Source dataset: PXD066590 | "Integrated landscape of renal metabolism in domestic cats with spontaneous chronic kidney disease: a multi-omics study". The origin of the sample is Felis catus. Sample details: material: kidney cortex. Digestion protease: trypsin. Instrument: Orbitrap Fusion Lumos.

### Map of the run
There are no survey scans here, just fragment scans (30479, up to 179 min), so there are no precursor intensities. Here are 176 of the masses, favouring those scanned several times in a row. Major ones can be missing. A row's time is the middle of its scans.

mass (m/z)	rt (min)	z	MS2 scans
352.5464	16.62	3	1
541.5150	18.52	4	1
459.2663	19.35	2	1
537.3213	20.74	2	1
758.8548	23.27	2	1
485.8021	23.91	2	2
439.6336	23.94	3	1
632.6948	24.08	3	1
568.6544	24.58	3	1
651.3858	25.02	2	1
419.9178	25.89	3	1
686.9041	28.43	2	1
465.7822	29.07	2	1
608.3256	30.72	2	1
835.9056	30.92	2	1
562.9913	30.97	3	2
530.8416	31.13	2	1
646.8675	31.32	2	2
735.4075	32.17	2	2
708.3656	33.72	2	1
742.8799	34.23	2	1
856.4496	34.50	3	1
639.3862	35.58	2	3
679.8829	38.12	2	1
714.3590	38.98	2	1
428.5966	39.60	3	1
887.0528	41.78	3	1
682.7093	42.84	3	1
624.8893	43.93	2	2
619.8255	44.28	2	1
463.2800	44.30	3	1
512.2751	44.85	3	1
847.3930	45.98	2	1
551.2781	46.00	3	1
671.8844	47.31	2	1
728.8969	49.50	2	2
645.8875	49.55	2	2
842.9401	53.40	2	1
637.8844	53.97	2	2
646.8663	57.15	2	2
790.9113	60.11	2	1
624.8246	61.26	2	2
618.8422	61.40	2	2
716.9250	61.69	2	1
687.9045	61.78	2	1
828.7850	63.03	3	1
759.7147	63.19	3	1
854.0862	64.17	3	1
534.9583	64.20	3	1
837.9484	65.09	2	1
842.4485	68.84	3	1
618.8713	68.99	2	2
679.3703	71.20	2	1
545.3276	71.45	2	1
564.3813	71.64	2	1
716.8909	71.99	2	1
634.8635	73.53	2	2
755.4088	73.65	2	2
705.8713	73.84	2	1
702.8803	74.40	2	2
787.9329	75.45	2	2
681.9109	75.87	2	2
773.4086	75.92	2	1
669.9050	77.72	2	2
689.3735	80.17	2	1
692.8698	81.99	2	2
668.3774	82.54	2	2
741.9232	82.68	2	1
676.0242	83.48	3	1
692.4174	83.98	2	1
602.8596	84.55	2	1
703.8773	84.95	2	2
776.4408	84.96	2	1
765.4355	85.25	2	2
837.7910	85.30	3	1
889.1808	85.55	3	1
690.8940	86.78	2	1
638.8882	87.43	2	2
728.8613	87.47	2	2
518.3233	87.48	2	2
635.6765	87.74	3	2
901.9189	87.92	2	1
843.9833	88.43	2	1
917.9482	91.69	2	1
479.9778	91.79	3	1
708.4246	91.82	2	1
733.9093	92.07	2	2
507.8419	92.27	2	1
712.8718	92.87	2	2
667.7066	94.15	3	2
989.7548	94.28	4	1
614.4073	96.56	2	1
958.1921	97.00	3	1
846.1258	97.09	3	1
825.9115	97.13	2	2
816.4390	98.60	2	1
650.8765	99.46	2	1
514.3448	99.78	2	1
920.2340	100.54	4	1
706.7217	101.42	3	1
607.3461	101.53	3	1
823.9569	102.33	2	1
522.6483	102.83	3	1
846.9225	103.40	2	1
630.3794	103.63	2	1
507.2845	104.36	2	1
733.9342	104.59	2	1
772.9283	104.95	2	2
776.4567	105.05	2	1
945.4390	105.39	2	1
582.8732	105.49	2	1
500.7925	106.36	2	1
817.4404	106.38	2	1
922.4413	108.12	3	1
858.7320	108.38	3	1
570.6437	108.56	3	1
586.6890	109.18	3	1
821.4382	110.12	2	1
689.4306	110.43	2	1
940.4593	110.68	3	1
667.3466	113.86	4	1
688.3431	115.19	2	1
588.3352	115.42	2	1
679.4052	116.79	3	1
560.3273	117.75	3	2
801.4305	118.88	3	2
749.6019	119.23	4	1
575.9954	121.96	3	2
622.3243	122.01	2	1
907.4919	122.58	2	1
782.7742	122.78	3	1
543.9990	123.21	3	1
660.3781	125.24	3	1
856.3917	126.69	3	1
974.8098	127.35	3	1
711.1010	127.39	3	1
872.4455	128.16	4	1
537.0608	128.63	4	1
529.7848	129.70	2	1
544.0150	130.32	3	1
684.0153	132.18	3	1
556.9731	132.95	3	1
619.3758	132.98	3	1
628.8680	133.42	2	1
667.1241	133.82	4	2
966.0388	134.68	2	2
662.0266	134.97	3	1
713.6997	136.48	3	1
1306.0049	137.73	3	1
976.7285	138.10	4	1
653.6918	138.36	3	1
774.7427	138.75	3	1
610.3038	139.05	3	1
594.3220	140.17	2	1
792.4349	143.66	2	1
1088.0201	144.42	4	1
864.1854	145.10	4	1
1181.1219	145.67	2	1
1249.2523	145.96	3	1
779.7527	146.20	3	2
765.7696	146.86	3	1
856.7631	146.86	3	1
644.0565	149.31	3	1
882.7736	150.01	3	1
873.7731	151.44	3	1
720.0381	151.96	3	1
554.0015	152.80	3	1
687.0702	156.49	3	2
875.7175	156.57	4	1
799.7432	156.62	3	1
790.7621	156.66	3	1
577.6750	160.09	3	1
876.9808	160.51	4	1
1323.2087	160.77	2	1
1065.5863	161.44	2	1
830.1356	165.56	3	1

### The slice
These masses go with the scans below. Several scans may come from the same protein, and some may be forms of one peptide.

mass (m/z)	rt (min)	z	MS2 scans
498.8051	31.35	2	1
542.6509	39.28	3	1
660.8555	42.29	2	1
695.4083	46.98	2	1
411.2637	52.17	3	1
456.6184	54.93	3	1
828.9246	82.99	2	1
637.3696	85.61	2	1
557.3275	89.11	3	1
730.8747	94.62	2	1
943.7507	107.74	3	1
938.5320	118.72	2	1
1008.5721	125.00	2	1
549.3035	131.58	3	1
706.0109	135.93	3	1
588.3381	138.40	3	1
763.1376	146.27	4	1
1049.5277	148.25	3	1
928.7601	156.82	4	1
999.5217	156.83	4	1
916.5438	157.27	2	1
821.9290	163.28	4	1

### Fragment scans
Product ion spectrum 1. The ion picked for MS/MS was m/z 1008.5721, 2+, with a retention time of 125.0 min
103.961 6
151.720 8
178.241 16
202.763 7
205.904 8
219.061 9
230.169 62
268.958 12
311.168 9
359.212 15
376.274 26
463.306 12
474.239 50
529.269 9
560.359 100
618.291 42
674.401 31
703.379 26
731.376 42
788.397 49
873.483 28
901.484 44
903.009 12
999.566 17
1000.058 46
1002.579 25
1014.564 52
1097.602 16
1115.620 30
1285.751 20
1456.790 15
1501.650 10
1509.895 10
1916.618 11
Best candidate: (+229.16)-EDSGIGILTLNNPSK(+229.16) [99%]
Protein: Ethylmalonyl-CoA decarboxylase (ECHDC1, A0ABI7XGP5)
Peak identities:
intact tag: 230.169
b(1): 359.212
y(1): 376.274
y(2): 463.306
b(2): 474.239
y(3): 560.359
b(4): 618.291
y(4): 674.401
a(5): 703.379
b(5): 731.376
b(6): 788.397
a(7): 873.483
b(7): 901.484
parent-H2O++: 999.566
parent-NH3++: 1000.058
y(7): 1002.579
b(8): 1014.564
b(9)-H2O: 1097.602
b(9): 1115.620
b(12): 1456.790

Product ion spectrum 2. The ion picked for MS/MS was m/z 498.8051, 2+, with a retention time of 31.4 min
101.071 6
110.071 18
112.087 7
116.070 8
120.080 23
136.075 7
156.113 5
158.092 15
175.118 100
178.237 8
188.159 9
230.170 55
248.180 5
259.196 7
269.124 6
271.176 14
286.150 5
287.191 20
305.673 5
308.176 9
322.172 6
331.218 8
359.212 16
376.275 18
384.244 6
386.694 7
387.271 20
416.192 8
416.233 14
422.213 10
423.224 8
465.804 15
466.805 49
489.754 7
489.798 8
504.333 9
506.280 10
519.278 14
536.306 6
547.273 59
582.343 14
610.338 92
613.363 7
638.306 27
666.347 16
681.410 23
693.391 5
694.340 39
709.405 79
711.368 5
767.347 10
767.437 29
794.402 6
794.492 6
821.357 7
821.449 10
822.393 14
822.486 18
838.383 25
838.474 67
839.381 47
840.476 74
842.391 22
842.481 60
Best candidate: (+229.16)-GPPEVIR [90%]
Protein: Ethylmalonyl-CoA decarboxylase (ECHDC1, A0ABI7XGP5)
Peak identities:
imm R-NH3: 112.087
y(1)-NH3: 158.092
y(1): 175.118
intact tag: 230.170
a(1): 259.196
y(2)-NH3: 271.176
b(1): 287.191
b(2): 384.244
y(3): 387.271
int(PPEV): 423.224
parent-H2O++: 489.798
int(PPEVI): 536.306
a(4): 582.343
b(4): 610.338
y(5): 613.363
a(5): 681.410
y(6)-NH3: 693.391
b(5): 709.405
a(6): 794.492
b(6): 822.486

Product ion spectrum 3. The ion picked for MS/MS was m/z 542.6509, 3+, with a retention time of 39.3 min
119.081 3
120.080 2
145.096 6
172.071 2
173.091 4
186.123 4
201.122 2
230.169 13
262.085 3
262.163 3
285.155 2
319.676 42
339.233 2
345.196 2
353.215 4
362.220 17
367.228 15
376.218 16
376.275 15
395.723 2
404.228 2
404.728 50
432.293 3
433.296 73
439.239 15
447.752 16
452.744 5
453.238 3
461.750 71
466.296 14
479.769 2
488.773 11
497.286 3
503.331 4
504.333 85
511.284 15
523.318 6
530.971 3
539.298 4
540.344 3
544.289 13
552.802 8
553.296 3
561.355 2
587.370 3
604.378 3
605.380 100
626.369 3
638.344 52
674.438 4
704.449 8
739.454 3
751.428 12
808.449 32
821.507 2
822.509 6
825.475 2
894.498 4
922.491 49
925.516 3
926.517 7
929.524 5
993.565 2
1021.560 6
Best candidate: (+229.16)-HVGDLGNVTAGK(+229.16) [99%]
Protein: Superoxide dismutase [Cu-Zn] (A0ABI7XFM9)
Peak identities:
int(TA-CO): 145.096
int(GN): 172.071
int(TA): 173.091
int(VT): 201.122
intact tag: 230.169
b(3)++: 262.163
int(LGN): 285.155
b(4)++: 319.676
a(1): 339.233
b(1): 367.228
b(5)++: 376.218
y(1): 376.275
b(6)-H2O++: 395.723
b(6)++: 404.728
y(2): 433.296
b(7)-H2O++: 452.744
b(7)-NH3++: 453.238
b(7)++: 461.750
b(2): 466.296
y(3): 504.333
b(8)++: 511.284
b(3): 523.318
b(9)-H2O++: 552.802
b(9)-NH3++: 553.296
y(4)-H2O: 587.370
y(4): 605.380
b(4): 638.344
y(5): 704.449
b(5): 751.428
b(6): 808.449
a(7): 894.498
b(7): 922.491
a(8): 993.565
b(8): 1021.560

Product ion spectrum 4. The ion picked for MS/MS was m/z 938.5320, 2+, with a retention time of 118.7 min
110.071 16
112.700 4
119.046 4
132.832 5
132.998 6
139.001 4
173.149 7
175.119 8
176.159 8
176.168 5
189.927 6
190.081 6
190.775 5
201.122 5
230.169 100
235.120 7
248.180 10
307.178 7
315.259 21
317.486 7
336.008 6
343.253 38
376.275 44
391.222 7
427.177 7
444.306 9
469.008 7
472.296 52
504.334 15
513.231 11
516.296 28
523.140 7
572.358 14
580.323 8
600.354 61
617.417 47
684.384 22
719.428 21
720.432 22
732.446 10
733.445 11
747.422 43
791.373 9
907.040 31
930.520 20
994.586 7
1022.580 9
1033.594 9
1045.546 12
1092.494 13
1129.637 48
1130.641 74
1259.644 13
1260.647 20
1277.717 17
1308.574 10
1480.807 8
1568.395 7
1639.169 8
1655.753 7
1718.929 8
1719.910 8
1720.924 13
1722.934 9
Best candidate: (+229.16)-LEQFPGGSVDLQK(+229.16) [99%]
Protein: Ethylmalonyl-CoA decarboxylase (ECHDC1, A0ABI7XGP5)
Peak identities:
intact tag: 230.169
a(1): 315.259
b(1): 343.253
y(1): 376.275
a(2): 444.306
b(2): 472.296
y(2): 504.334
int(PGGSVD): 513.231
a(3): 572.358
b(3): 600.354
y(3): 617.417
a(4): 719.428
y(4): 732.446
b(4): 747.422
b(8): 1045.546
y(9): 1129.637
b(10): 1259.644

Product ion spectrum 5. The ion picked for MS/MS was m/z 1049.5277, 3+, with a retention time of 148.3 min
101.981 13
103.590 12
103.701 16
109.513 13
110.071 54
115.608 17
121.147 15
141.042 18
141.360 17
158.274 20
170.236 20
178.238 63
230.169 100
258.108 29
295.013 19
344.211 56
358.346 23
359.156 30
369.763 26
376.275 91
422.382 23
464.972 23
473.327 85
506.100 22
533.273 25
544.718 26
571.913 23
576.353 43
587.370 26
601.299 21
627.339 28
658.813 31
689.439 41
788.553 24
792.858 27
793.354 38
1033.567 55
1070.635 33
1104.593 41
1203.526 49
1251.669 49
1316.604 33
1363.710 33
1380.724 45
Best candidate: (+229.16)-NPWSMDENLMHISYEAGILENPK(+229.16) [90%]
Protein: argininosuccinate synthase (ASS1, A0ABI7Y4R5)
Peak identities:
imm H: 110.071
intact tag: 230.169
int(EAG): 258.108
b(1): 344.211
y(1): 376.275
y(2): 473.327
y(3): 587.370
b(3): 627.339
b(11)++: 792.858
b(11)++ isotope: 793.354
y(8): 1070.635
b(8): 1203.526
b(9): 1316.604

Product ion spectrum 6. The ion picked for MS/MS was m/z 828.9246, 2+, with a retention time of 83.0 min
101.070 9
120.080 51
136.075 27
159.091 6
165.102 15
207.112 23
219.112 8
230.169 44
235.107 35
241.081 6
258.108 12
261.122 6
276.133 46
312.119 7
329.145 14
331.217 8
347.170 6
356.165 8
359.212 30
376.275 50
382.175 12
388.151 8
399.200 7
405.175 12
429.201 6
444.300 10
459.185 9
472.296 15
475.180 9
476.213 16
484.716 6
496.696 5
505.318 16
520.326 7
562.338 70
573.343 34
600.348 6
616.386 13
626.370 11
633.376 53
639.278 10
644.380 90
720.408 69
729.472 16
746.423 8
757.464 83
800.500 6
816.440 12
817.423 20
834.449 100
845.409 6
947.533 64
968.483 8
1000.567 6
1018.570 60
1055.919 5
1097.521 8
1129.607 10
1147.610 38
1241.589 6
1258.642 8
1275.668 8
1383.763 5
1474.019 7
Best candidate: YAFQEALNSAGEK(+229.16) [99%]
Protein: Thioredoxin domain-containing protein (A0ABI7Z5B6)
Peak identities:
imm Q: 101.070
imm F: 120.080
imm Y: 136.075
a(2): 207.112
int(AF): 219.112
intact tag: 230.169
b(2): 235.107
int(QE): 258.108
int(FQ): 276.133
int(QEA): 329.145
int(AFQ): 347.170
y(1): 376.275
b(3): 382.175
int(FQE): 405.175
int(AFQE): 476.213
y(2): 505.318
y(3): 562.338
y(4): 633.376
b(5): 639.278
y(5): 720.408
y(6)-H2O: 816.440
y(6)-NH3: 817.423
y(6): 834.449
y(7): 947.533
y(8)-H2O: 1000.567
y(8): 1018.570
y(9)-H2O: 1129.607
y(9): 1147.610
y(10)-NH3: 1258.642
y(10): 1275.668

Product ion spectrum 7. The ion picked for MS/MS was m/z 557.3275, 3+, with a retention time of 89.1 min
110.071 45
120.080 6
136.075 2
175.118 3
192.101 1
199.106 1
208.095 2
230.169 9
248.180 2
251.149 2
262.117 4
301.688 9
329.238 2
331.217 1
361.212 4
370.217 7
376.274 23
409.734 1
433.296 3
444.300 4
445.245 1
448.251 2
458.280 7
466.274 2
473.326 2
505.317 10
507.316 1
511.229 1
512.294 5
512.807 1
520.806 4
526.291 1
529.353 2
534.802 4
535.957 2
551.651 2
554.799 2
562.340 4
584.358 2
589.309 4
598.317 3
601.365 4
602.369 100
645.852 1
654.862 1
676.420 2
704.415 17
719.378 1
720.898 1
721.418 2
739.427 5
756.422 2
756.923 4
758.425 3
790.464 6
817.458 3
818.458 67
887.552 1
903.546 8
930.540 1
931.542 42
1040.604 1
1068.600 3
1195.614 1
Best candidate: (+229.16)-VEVFNLHPEK(+229.16) [99%]
Protein: ADP-ribosyl cyclase/cyclic ADP-ribose hydrolase 1 (CD38, A0ABI7YHT3)
Peak identities:
imm H: 110.071
imm F: 120.080
intact tag: 230.169
int(LH): 251.149
int(FN): 262.117
y(3)++: 301.688
b(1): 329.238
y(4)-H2O++: 361.212
y(4)++: 370.217
y(1): 376.274
b(2): 458.280
y(2): 505.317
b(7)-NH3++: 526.291
a(3): 529.353
b(7)++: 534.802
parent-NH3+++: 551.651
y(3)-H2O: 584.358
y(3): 602.369
a(4): 676.420
b(4): 704.415
y(4)-H2O: 721.418
y(4): 739.427
a(5): 790.464
b(5): 818.458
a(6): 903.546
b(6): 931.542
a(7): 1040.604
b(7): 1068.600

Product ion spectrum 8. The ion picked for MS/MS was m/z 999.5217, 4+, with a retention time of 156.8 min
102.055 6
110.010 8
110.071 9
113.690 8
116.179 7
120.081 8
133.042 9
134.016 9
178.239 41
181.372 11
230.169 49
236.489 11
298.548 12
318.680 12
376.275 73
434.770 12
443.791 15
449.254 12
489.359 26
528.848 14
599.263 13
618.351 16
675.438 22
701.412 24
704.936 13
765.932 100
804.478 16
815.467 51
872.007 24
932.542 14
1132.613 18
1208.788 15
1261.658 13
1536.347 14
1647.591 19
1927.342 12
Best candidate: (+229.16)-K(+229.16)ALDIGMVDEVLQSSGETEC(+57.02)LEEAQEWLK(+229.16) [90%]
Protein: Ethylmalonyl-CoA decarboxylase (ECHDC1, A0ABI7XGP5)
Peak identities:
imm E: 102.055
imm C(cam): 133.042
intact tag: 230.169
y(1): 376.275
b(4)++: 443.791
y(2): 489.359
b(6)++: 528.848
y(3): 675.438
b(9)++: 701.412
b(10)++: 765.932
y(4): 804.478
b(11)++: 815.467
b(12)++: 872.007
y(5): 932.542
y(7): 1132.613
y(8): 1261.658

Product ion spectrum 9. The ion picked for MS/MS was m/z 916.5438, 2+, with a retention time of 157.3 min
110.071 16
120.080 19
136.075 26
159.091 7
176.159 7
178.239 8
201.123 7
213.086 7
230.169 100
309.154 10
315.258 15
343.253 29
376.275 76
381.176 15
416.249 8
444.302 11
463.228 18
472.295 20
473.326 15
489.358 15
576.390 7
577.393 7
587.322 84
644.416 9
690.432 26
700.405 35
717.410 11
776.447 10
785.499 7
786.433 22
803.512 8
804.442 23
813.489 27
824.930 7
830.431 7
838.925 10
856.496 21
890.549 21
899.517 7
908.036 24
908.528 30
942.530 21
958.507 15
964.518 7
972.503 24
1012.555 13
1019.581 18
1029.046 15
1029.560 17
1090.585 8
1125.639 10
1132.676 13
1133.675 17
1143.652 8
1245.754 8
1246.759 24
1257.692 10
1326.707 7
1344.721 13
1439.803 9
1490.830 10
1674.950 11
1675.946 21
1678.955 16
Best candidate: (+229.16)-LEDILESINSIK(+229.16) [99%]
Protein: GOLD domain-containing protein (TMED5, A0ABI7XS78)
Peak identities:
int(SI): 201.123
intact tag: 230.169
a(1): 315.258
b(1): 343.253
y(1): 376.275
a(2): 444.302
b(2): 472.295
y(2): 489.358
y(3): 576.390
b(3): 587.322
y(4): 690.432
b(4): 700.405
y(5)-H2O: 785.499
y(5): 803.512
b(5): 813.489
y(6): 890.549
b(6): 942.530
y(7): 1019.581
b(7): 1029.560
y(8): 1132.676
y(8) isotope: 1133.675
y(9): 1245.754

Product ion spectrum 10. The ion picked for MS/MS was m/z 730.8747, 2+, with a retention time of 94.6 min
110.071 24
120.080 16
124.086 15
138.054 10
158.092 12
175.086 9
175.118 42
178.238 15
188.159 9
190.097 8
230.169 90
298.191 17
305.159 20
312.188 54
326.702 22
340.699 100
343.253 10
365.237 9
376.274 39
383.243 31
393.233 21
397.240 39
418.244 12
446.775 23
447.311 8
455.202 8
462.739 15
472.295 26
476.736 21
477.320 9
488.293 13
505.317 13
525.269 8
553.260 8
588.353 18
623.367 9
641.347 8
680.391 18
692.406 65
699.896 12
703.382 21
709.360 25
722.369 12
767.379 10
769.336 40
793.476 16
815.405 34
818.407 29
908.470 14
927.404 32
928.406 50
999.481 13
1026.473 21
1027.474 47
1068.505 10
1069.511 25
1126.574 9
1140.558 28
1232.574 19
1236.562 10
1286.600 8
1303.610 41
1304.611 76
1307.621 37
Best candidate: (+229.16)-YC(+57.02)TDTGVLFR [99%]
Protein: Xaa-Pro dipeptidase (PEPD, A0ABI7X468)
Peak identities:
imm F: 120.080
y(1)-NH3: 158.092
y(1): 175.118
intact tag: 230.169
y(2)-NH3: 305.159
a(1): 365.237
b(1): 393.233
y(3)-NH3: 418.244
a(2): 525.269
b(2): 553.260
y(6): 692.406
b(4): 769.336
b(6): 927.404
b(7): 1026.473
y(9): 1068.505

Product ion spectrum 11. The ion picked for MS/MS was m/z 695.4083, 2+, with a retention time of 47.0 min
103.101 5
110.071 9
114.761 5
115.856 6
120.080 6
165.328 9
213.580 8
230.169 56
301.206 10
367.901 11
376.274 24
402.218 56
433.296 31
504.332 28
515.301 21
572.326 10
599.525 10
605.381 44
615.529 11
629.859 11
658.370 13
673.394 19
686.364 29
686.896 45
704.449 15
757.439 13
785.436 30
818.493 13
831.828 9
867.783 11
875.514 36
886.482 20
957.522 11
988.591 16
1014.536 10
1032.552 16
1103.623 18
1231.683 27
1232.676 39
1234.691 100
Against scan 3, the neutral mass is about 236.13 Da lighter. Shared peaks include that scan's y(1), y(2), y(3), y(4) and y(5). Shifted by that mass: that scan's b(4) to 402.218 (b(2) here), b(5) to 515.301 (b(3) here), b(6) to 572.326 (b(4) here), b(7) to 686.364 (b(5) here), b(8) to 785.436 (b(6) here).
Best candidate: (+229.16)-GDLGNVTAGK(+229.16) [99%]
Protein: Superoxide dismutase [Cu-Zn] (A0ABI7XFM9)
Peak identities:
intact tag: 230.169
y(1): 376.274
b(2): 402.218
y(2): 433.296
y(3): 504.332
b(3): 515.301
b(4): 572.326
y(4): 605.381
a(5): 658.370
b(5): 686.364
parent-NH3++: 686.896
y(5): 704.449
a(6): 757.439
b(6): 785.436
y(6): 818.493
y(7): 875.514
b(7): 886.482
b(8): 957.522
y(8): 988.591
b(9): 1014.536
y(9): 1103.623

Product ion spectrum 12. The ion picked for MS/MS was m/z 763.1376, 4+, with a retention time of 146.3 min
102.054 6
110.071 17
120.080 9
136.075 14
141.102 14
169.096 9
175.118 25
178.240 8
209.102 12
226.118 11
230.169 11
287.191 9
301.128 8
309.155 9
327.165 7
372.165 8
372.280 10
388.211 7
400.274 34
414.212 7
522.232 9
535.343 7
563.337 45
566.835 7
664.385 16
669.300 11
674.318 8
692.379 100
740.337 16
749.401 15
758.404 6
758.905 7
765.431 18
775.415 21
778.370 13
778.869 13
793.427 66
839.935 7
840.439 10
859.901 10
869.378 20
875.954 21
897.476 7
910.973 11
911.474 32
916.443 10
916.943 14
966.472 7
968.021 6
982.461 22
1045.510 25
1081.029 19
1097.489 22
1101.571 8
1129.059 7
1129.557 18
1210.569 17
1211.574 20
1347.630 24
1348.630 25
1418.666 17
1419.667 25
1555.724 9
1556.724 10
Best candidate: (+229.16)-GIYETPAGTVLYHAHLDIEAFTMDR [99%]
Protein: argininosuccinate synthase (ASS1, A0ABI7Y4R5)
Peak identities:
imm E: 102.054
imm H: 110.071
imm F: 120.080
imm Y: 136.075
int(PA-CO): 141.102
int(PA): 169.096
y(1): 175.118
int(HA): 209.102
int(PAG): 226.118
intact tag: 230.169
b(1): 287.191
int(YH): 301.128
int(TPAG): 327.165
int(YHA): 372.165
a(2): 372.280
b(2): 400.274
int(LYH): 414.212
y(4): 522.232
a(3): 535.343
b(3): 563.337
a(4): 664.385
y(5): 669.300
y(11)++: 674.318
b(4): 692.379
y(6): 740.337
a(5): 765.431
b(5)-H2O: 775.415
y(13)++: 778.370
y(13)++ isotope: 778.869
b(5): 793.427
y(14)++: 859.901
y(7): 869.378
b(15)-H2O++: 911.474
y(15)++: 916.443
y(15)++ isotope: 916.943
b(16)-H2O++: 968.021
y(8): 982.461
y(9): 1097.489
b(9)-H2O: 1101.571
y(20)++: 1129.059
y(10): 1210.569
y(10) isotope: 1211.574
y(11): 1347.630
y(11) isotope: 1348.630
y(12): 1418.666
y(12) isotope: 1419.667
y(13): 1555.724
y(13) isotope: 1556.724

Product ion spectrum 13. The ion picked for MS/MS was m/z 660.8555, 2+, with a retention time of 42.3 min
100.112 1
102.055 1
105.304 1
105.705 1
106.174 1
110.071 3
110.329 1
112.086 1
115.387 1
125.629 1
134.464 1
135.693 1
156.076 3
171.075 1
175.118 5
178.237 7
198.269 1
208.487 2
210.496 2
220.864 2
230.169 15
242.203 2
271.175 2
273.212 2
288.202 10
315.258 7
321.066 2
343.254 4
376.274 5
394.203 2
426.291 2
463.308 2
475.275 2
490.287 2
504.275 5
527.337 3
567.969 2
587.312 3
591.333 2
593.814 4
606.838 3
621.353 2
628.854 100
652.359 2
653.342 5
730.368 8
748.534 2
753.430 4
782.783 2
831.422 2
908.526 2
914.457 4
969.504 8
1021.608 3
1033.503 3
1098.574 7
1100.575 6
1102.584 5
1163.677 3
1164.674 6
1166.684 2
Best candidate: (+229.16)-LM(+15.99)TPESEIR [99%]
Protein: Ethylmalonyl-CoA decarboxylase (ECHDC1, A0ABI7XGP5)
Peak identities:
imm E: 102.055
imm R-NH3: 112.086
y(1): 175.118
intact tag: 230.169
y(2)-NH3: 271.175
y(2): 288.202
a(1): 315.258
b(1): 343.254
b(2)-CH4SO: 426.291
b(2): 490.287
y(4): 504.275
b(3)-CH4SO: 527.337
b(3): 591.333
parent-CH4SO++: 628.854
y(6): 730.368
b(5)-CH4SO: 753.430
y(7): 831.422
y(8)-CH4SO: 914.457
b(7)-CH4SO: 969.504
b(7): 1033.503

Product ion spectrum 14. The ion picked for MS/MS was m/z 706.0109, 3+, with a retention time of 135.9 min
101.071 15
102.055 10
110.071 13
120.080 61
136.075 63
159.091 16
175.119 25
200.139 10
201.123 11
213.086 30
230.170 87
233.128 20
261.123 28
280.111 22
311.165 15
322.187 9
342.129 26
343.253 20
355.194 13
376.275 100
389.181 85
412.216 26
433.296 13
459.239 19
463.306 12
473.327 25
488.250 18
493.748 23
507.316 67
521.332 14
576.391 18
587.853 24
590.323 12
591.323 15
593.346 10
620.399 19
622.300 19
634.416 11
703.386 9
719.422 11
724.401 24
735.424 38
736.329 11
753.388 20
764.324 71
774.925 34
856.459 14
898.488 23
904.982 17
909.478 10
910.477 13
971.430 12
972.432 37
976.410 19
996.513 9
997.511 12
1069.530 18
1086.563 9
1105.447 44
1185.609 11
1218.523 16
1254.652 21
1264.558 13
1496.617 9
Best candidate: (+229.16)-MENC(+57.02)PDELYDIMK(+229.16) [99%]
Protein: Tyrosine-protein kinase (LYN, A0ABI7XVD1)
Peak identities:
imm E: 102.055
imm Y: 136.075
intact tag: 230.170
int(PDE): 342.129
y(1): 376.275
y(2): 507.316
y(3): 620.399
y(4): 735.424
a(4): 736.329
b(4): 764.324
y(5): 898.488
b(6): 976.410
b(7): 1105.447
b(8): 1218.523
b(10): 1496.617

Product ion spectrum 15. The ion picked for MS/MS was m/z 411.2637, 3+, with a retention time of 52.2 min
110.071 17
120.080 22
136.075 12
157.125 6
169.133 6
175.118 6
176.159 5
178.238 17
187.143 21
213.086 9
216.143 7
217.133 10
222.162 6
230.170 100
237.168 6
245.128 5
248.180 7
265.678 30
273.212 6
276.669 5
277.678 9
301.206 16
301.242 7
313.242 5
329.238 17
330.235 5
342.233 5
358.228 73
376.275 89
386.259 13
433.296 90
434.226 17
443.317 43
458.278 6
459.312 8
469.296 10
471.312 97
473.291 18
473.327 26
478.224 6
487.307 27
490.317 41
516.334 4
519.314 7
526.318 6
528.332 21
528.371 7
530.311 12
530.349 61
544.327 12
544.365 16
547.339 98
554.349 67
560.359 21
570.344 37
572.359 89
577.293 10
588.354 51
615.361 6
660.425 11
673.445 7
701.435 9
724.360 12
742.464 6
Best candidate: (+229.16)-AGITLGNK(+229.16) [99%]
Protein: Sorbitol dehydrogenase (SORD, A0ABI8A7R5)
Peak identities:
intact tag: 230.170
a(1): 273.212
b(1): 301.206
a(2): 330.235
b(2): 358.228
y(1): 376.275
a(3): 443.317
b(3): 471.312
y(2)-NH3: 473.291
y(2): 490.317
y(3)-NH3: 530.311
a(4): 544.365
y(3): 547.339
b(4)-H2O: 554.349
b(4): 572.359
y(4): 660.425
b(6): 742.464

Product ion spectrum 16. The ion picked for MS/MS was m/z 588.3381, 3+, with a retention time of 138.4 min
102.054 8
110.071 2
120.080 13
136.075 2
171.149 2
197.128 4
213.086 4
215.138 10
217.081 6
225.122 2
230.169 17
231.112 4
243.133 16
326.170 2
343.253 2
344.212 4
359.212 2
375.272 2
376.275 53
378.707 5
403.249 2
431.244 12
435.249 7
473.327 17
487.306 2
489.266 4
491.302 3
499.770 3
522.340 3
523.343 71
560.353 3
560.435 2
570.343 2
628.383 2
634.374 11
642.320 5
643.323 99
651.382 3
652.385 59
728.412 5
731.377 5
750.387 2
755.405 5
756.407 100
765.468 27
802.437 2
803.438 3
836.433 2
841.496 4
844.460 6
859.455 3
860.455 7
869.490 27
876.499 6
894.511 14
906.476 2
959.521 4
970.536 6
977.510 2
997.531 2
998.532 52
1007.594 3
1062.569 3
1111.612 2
Best candidate: (+229.16)-NSPDILEIEFK(+229.16) [99%]
Protein: argininosuccinate synthase (ASS1, A0ABI7Y4R5)
Peak identities:
imm E: 102.054
imm F: 120.080
int(PD): 213.086
int(LE-CO): 215.138
int(LE-H2O): 225.122
intact tag: 230.169
int(LE): 243.133
int(PDI): 326.170
b(1): 344.212
y(1): 376.275
a(2): 403.249
b(2): 431.244
y(2): 523.343
y(3)-H2O: 634.374
b(4): 643.323
y(3): 652.385
a(5): 728.412
b(5): 756.407
y(4): 765.468
a(6): 841.496
b(6): 869.490
y(5)-H2O: 876.499
y(5): 894.511
a(7): 970.536
b(7): 998.532
y(6): 1007.594
b(8): 1111.612

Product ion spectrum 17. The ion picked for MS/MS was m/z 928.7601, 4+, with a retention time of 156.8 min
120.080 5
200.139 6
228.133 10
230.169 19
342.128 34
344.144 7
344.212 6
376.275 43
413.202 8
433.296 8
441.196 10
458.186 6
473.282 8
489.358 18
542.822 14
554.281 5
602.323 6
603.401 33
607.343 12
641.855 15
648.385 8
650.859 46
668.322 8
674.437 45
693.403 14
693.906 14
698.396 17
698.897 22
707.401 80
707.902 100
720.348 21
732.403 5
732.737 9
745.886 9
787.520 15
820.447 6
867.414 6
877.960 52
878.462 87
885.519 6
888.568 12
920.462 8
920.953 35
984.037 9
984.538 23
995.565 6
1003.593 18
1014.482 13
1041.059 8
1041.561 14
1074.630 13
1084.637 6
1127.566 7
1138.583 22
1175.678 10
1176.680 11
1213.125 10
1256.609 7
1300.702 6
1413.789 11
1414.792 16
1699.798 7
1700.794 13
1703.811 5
Best candidate: (+229.16)-K(+229.16)EPVGDESIPEDVLNLDDLTADTLANLK(+229.16) [99%]
Protein: serine--tRNA ligase (SARS1, A0ABI7ZLF4)
Peak identities:
int(LN-CO): 200.139
int(LN): 228.133
intact tag: 230.169
int(PED): 342.128
int(EDV): 344.144
y(1): 376.275
int(PEDV): 441.196
int(NLDD): 458.186
y(2): 489.358
b(6)++: 542.822
int(PEDVL): 554.281
y(3): 603.401
b(7)++: 607.343
b(8)-H2O++: 641.855
b(8)++: 650.859
int(PEDVLN): 668.322
y(4): 674.437
b(9)-H2O++: 698.396
b(9)-H2O++ isotope: 698.897
b(9)++: 707.401
b(9)++ isotope: 707.902
y(5): 787.520
b(11)++: 820.447
b(12)++: 877.960
b(12)++ isotope: 878.462
y(6): 888.568
b(14)++: 984.037
y(7): 1003.593
b(15)++: 1041.059
b(15)++ isotope: 1041.561
y(8): 1074.630
b(6): 1084.637
y(9): 1175.678
y(9) isotope: 1176.680
b(8): 1300.702
b(9): 1413.789
b(9) isotope: 1414.792

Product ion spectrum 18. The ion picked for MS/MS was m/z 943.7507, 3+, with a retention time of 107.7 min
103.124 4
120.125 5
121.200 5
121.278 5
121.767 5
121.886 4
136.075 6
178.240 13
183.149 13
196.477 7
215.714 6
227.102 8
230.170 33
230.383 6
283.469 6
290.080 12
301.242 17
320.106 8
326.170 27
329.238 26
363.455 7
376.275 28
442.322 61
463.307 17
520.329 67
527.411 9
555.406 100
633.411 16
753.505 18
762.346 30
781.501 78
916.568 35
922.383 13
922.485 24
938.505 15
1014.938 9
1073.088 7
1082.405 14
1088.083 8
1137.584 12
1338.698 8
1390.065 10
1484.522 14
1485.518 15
Best candidate: (+229.16)-DNSTDC(+57.02)C(+57.02)GDNDPIDVC(+57.02)EIGSK(+229.16) [90%]
Protein: inorganic diphosphatase (PPA2, A0ABI7ZF46)
Peak identities:
intact tag: 230.170
int(DPI): 326.170
y(1): 376.275
y(2): 463.307
y(3): 520.329
y(4): 633.411
b(5): 762.346
b(6): 922.383
y(6): 922.485
b(7): 1082.405

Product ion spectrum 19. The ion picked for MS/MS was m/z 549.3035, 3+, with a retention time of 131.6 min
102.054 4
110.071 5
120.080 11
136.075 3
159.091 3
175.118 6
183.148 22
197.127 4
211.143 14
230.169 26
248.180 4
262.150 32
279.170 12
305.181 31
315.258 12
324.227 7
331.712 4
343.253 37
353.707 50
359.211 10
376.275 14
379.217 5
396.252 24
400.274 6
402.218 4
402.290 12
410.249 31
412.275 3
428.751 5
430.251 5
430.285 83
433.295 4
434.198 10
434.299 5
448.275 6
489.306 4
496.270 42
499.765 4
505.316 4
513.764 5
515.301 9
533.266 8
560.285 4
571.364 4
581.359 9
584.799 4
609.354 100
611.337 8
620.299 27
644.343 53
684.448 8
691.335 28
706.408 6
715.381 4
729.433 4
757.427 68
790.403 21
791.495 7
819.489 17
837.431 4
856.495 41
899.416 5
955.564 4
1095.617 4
Best candidate: (+229.16)-DGIELVVASVGDSR [99%]
Protein: PPM-type phosphatase domain-containing protein (PPM1K, A0ABI7ZDR5)
Peak identities:
imm E: 102.054
y(1): 175.118
intact tag: 230.169
y(2): 262.150
b(2): 402.218
y(4): 434.198
b(3): 515.301
y(5): 533.266
y(6): 620.299
b(4): 644.343
y(7): 691.335
a(5): 729.433
b(5): 757.427
y(8): 790.403
b(6): 856.495
b(7): 955.564
b(9)-H2O: 1095.617

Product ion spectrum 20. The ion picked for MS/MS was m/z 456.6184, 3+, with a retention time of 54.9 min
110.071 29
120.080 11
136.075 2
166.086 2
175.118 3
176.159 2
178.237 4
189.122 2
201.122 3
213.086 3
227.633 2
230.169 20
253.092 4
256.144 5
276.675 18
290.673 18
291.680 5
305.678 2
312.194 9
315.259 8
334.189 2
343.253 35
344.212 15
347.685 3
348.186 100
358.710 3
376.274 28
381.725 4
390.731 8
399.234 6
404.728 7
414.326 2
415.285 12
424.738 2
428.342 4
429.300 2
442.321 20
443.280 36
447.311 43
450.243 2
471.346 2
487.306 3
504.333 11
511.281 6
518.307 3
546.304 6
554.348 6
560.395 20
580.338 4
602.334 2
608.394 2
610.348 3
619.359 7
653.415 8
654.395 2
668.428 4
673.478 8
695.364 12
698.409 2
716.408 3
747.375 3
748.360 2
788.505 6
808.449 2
Best candidate: (+229.16)-NVHDLLAK(+229.16) [99%]
Protein: ubiquitinyl hydrolase 1 (USP9X, A0ABI7VT63)
Peak identities:
imm H: 110.071
intact tag: 230.169
int(HD): 253.092
b(3)++: 290.673
b(1): 344.212
b(4)++: 348.186
y(1): 376.274
b(5)++: 404.728
a(2): 415.285
y(2)-H2O: 429.300
b(2): 443.280
y(2): 447.311
y(3): 560.395
b(3): 580.338
y(4): 673.478
b(4): 695.364
y(5): 788.505
b(5): 808.449

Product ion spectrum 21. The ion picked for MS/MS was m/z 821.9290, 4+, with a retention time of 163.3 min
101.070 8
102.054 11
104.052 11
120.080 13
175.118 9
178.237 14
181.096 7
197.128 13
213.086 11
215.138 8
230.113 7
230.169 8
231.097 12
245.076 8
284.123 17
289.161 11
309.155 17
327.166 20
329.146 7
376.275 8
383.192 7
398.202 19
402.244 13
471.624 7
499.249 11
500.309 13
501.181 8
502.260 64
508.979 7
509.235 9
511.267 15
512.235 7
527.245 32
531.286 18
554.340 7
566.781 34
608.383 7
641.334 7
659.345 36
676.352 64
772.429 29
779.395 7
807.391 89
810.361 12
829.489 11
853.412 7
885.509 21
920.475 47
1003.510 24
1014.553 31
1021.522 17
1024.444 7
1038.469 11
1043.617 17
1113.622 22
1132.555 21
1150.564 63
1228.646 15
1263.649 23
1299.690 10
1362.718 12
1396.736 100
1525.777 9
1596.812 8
Best candidate: (+229.16)-VMSEMLTELVPTQAEPADVELLQELNR [99%]
Protein: Target of myb1 membrane trafficking protein (TOM1, A0ABI7Z3R3)
Peak identities:
imm Q: 101.070
imm E: 102.054
imm M: 104.052
y(1): 175.118
int(VP): 197.128
int(TE-H2O): 213.086
int(LT): 215.138
int(TQ): 230.113
intact tag: 230.169
int(TE): 231.097
int(PAD): 284.123
y(2): 289.161
int(PTQ-H2O): 309.155
int(PTQ): 327.166
int(QAE): 329.146
int(PADV): 383.192
int(PTQA): 398.202
y(3): 402.244
int(PADVE): 512.235
int(PTQAE): 527.245
y(4): 531.286
y(5)-H2O: 641.334
y(5): 659.345
b(4): 676.352
y(6): 772.429
a(5): 779.395
b(5): 807.391
y(7): 885.509
b(6): 920.475
b(7)-H2O: 1003.510
y(8): 1014.553
b(7): 1021.522
y(9): 1113.622
b(8)-H2O: 1132.555
b(8): 1150.564
y(10): 1228.646
b(9): 1263.649
y(11): 1299.690
b(10): 1362.718
y(12): 1396.736
y(13): 1525.777
y(14): 1596.812

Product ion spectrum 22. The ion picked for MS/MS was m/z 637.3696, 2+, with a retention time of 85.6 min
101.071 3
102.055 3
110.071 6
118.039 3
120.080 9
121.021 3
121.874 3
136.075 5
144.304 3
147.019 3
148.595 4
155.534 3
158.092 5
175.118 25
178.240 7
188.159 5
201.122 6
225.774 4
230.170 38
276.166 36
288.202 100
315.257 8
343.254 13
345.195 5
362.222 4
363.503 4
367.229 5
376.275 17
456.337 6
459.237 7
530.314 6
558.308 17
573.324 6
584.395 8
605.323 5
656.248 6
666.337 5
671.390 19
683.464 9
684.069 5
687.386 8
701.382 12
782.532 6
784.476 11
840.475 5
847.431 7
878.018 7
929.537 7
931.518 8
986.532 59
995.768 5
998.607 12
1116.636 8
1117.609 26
Best candidate: (+229.16)-DNVILSDIR [99%]
Protein: NAD-dependent epimerase/dehydratase domain-containing protein (A0ABI7WTA3)
Peak identities:
y(1)-NH3: 158.092
y(1): 175.118
int(LS): 201.122
intact tag: 230.170
y(2): 288.202
b(1): 345.195
b(2): 459.237
a(3): 530.314
b(3): 558.308
b(4): 671.390
b(5): 784.476
y(8): 929.537
b(7): 986.532

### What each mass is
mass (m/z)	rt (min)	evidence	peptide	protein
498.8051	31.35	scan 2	(+229.16)-GPPEVIR	ECHDC1
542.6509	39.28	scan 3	(+229.16)-HVGDLGNVTAGK(+229.16)	Superoxide dismutase [Cu-Zn] (A0ABI7XFM9)
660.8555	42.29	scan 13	(+229.16)-LM(+15.99)TPESEIR	ECHDC1
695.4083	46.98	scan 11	(+229.16)-GDLGNVTAGK(+229.16)	Superoxide dismutase [Cu-Zn] (A0ABI7XFM9)
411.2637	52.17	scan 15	(+229.16)-AGITLGNK(+229.16)	SORD
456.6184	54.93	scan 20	(+229.16)-NVHDLLAK(+229.16)	USP9X
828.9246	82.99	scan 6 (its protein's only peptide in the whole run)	YAFQEALNSAGEK(+229.16)	Thioredoxin domain-containing protein (A0ABI7Z5B6) (rests on one peptide)
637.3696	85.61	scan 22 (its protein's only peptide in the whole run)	(+229.16)-DNVILSDIR	NAD-dependent epimerase/dehydratase domain-containing protein (A0ABI7WTA3) (rests on one peptide)
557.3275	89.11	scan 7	(+229.16)-VEVFNLHPEK(+229.16)	CD38
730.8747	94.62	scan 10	(+229.16)-YC(+57.02)TDTGVLFR	PEPD
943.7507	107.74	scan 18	(+229.16)-DNSTDC(+57.02)C(+57.02)GDNDPIDVC(+57.02)EIGSK(+229.16)	PPA2
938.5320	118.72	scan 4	(+229.16)-LEQFPGGSVDLQK(+229.16)	ECHDC1
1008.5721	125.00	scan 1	(+229.16)-EDSGIGILTLNNPSK(+229.16)	ECHDC1
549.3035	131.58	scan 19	(+229.16)-DGIELVVASVGDSR	PPM1K
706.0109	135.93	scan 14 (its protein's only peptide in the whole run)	(+229.16)-MENC(+57.02)PDELYDIMK(+229.16)	LYN (rests on one peptide)
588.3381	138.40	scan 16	(+229.16)-NSPDILEIEFK(+229.16)	ASS1
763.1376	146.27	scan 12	(+229.16)-GIYETPAGTVLYHAHLDIEAFTMDR	ASS1
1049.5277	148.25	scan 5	(+229.16)-NPWSMDENLMHISYEAGILENPK(+229.16)	ASS1
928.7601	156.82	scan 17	(+229.16)-K(+229.16)EPVGDESIPEDVLNLDDLTADTLANLK(+229.16)	SARS1
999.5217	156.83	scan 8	(+229.16)-K(+229.16)ALDIGMVDEVLQSSGETEC(+57.02)LEEAQEWLK(+229.16)	ECHDC1
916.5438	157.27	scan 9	(+229.16)-LEDILESINSIK(+229.16)	TMED5
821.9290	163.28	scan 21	(+229.16)-VMSEMLTELVPTQAEPADVELLQELNR	TOM1

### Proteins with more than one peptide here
- Scans 1, 2, 4, 8 and 13: 5 peptides of Ethylmalonyl-CoA decarboxylase (ECHDC1, A0ABI7XGP5). These scans cover residues 47-74, 173-181, 222-250 and 255-261 of its 307 residues.
- Scans 3 and 11: 2 peptides of Superoxide dismutase [Cu-Zn] (A0ABI7XFM9). These scans cover residues 95-106 of its 168 residues.
- Scans 5, 12 and 16: 3 peptides of argininosuccinate synthase (ASS1, A0ABI7Y4R5). These scans cover residues 228-250, 269-279 and 331-355 of its 463 residues.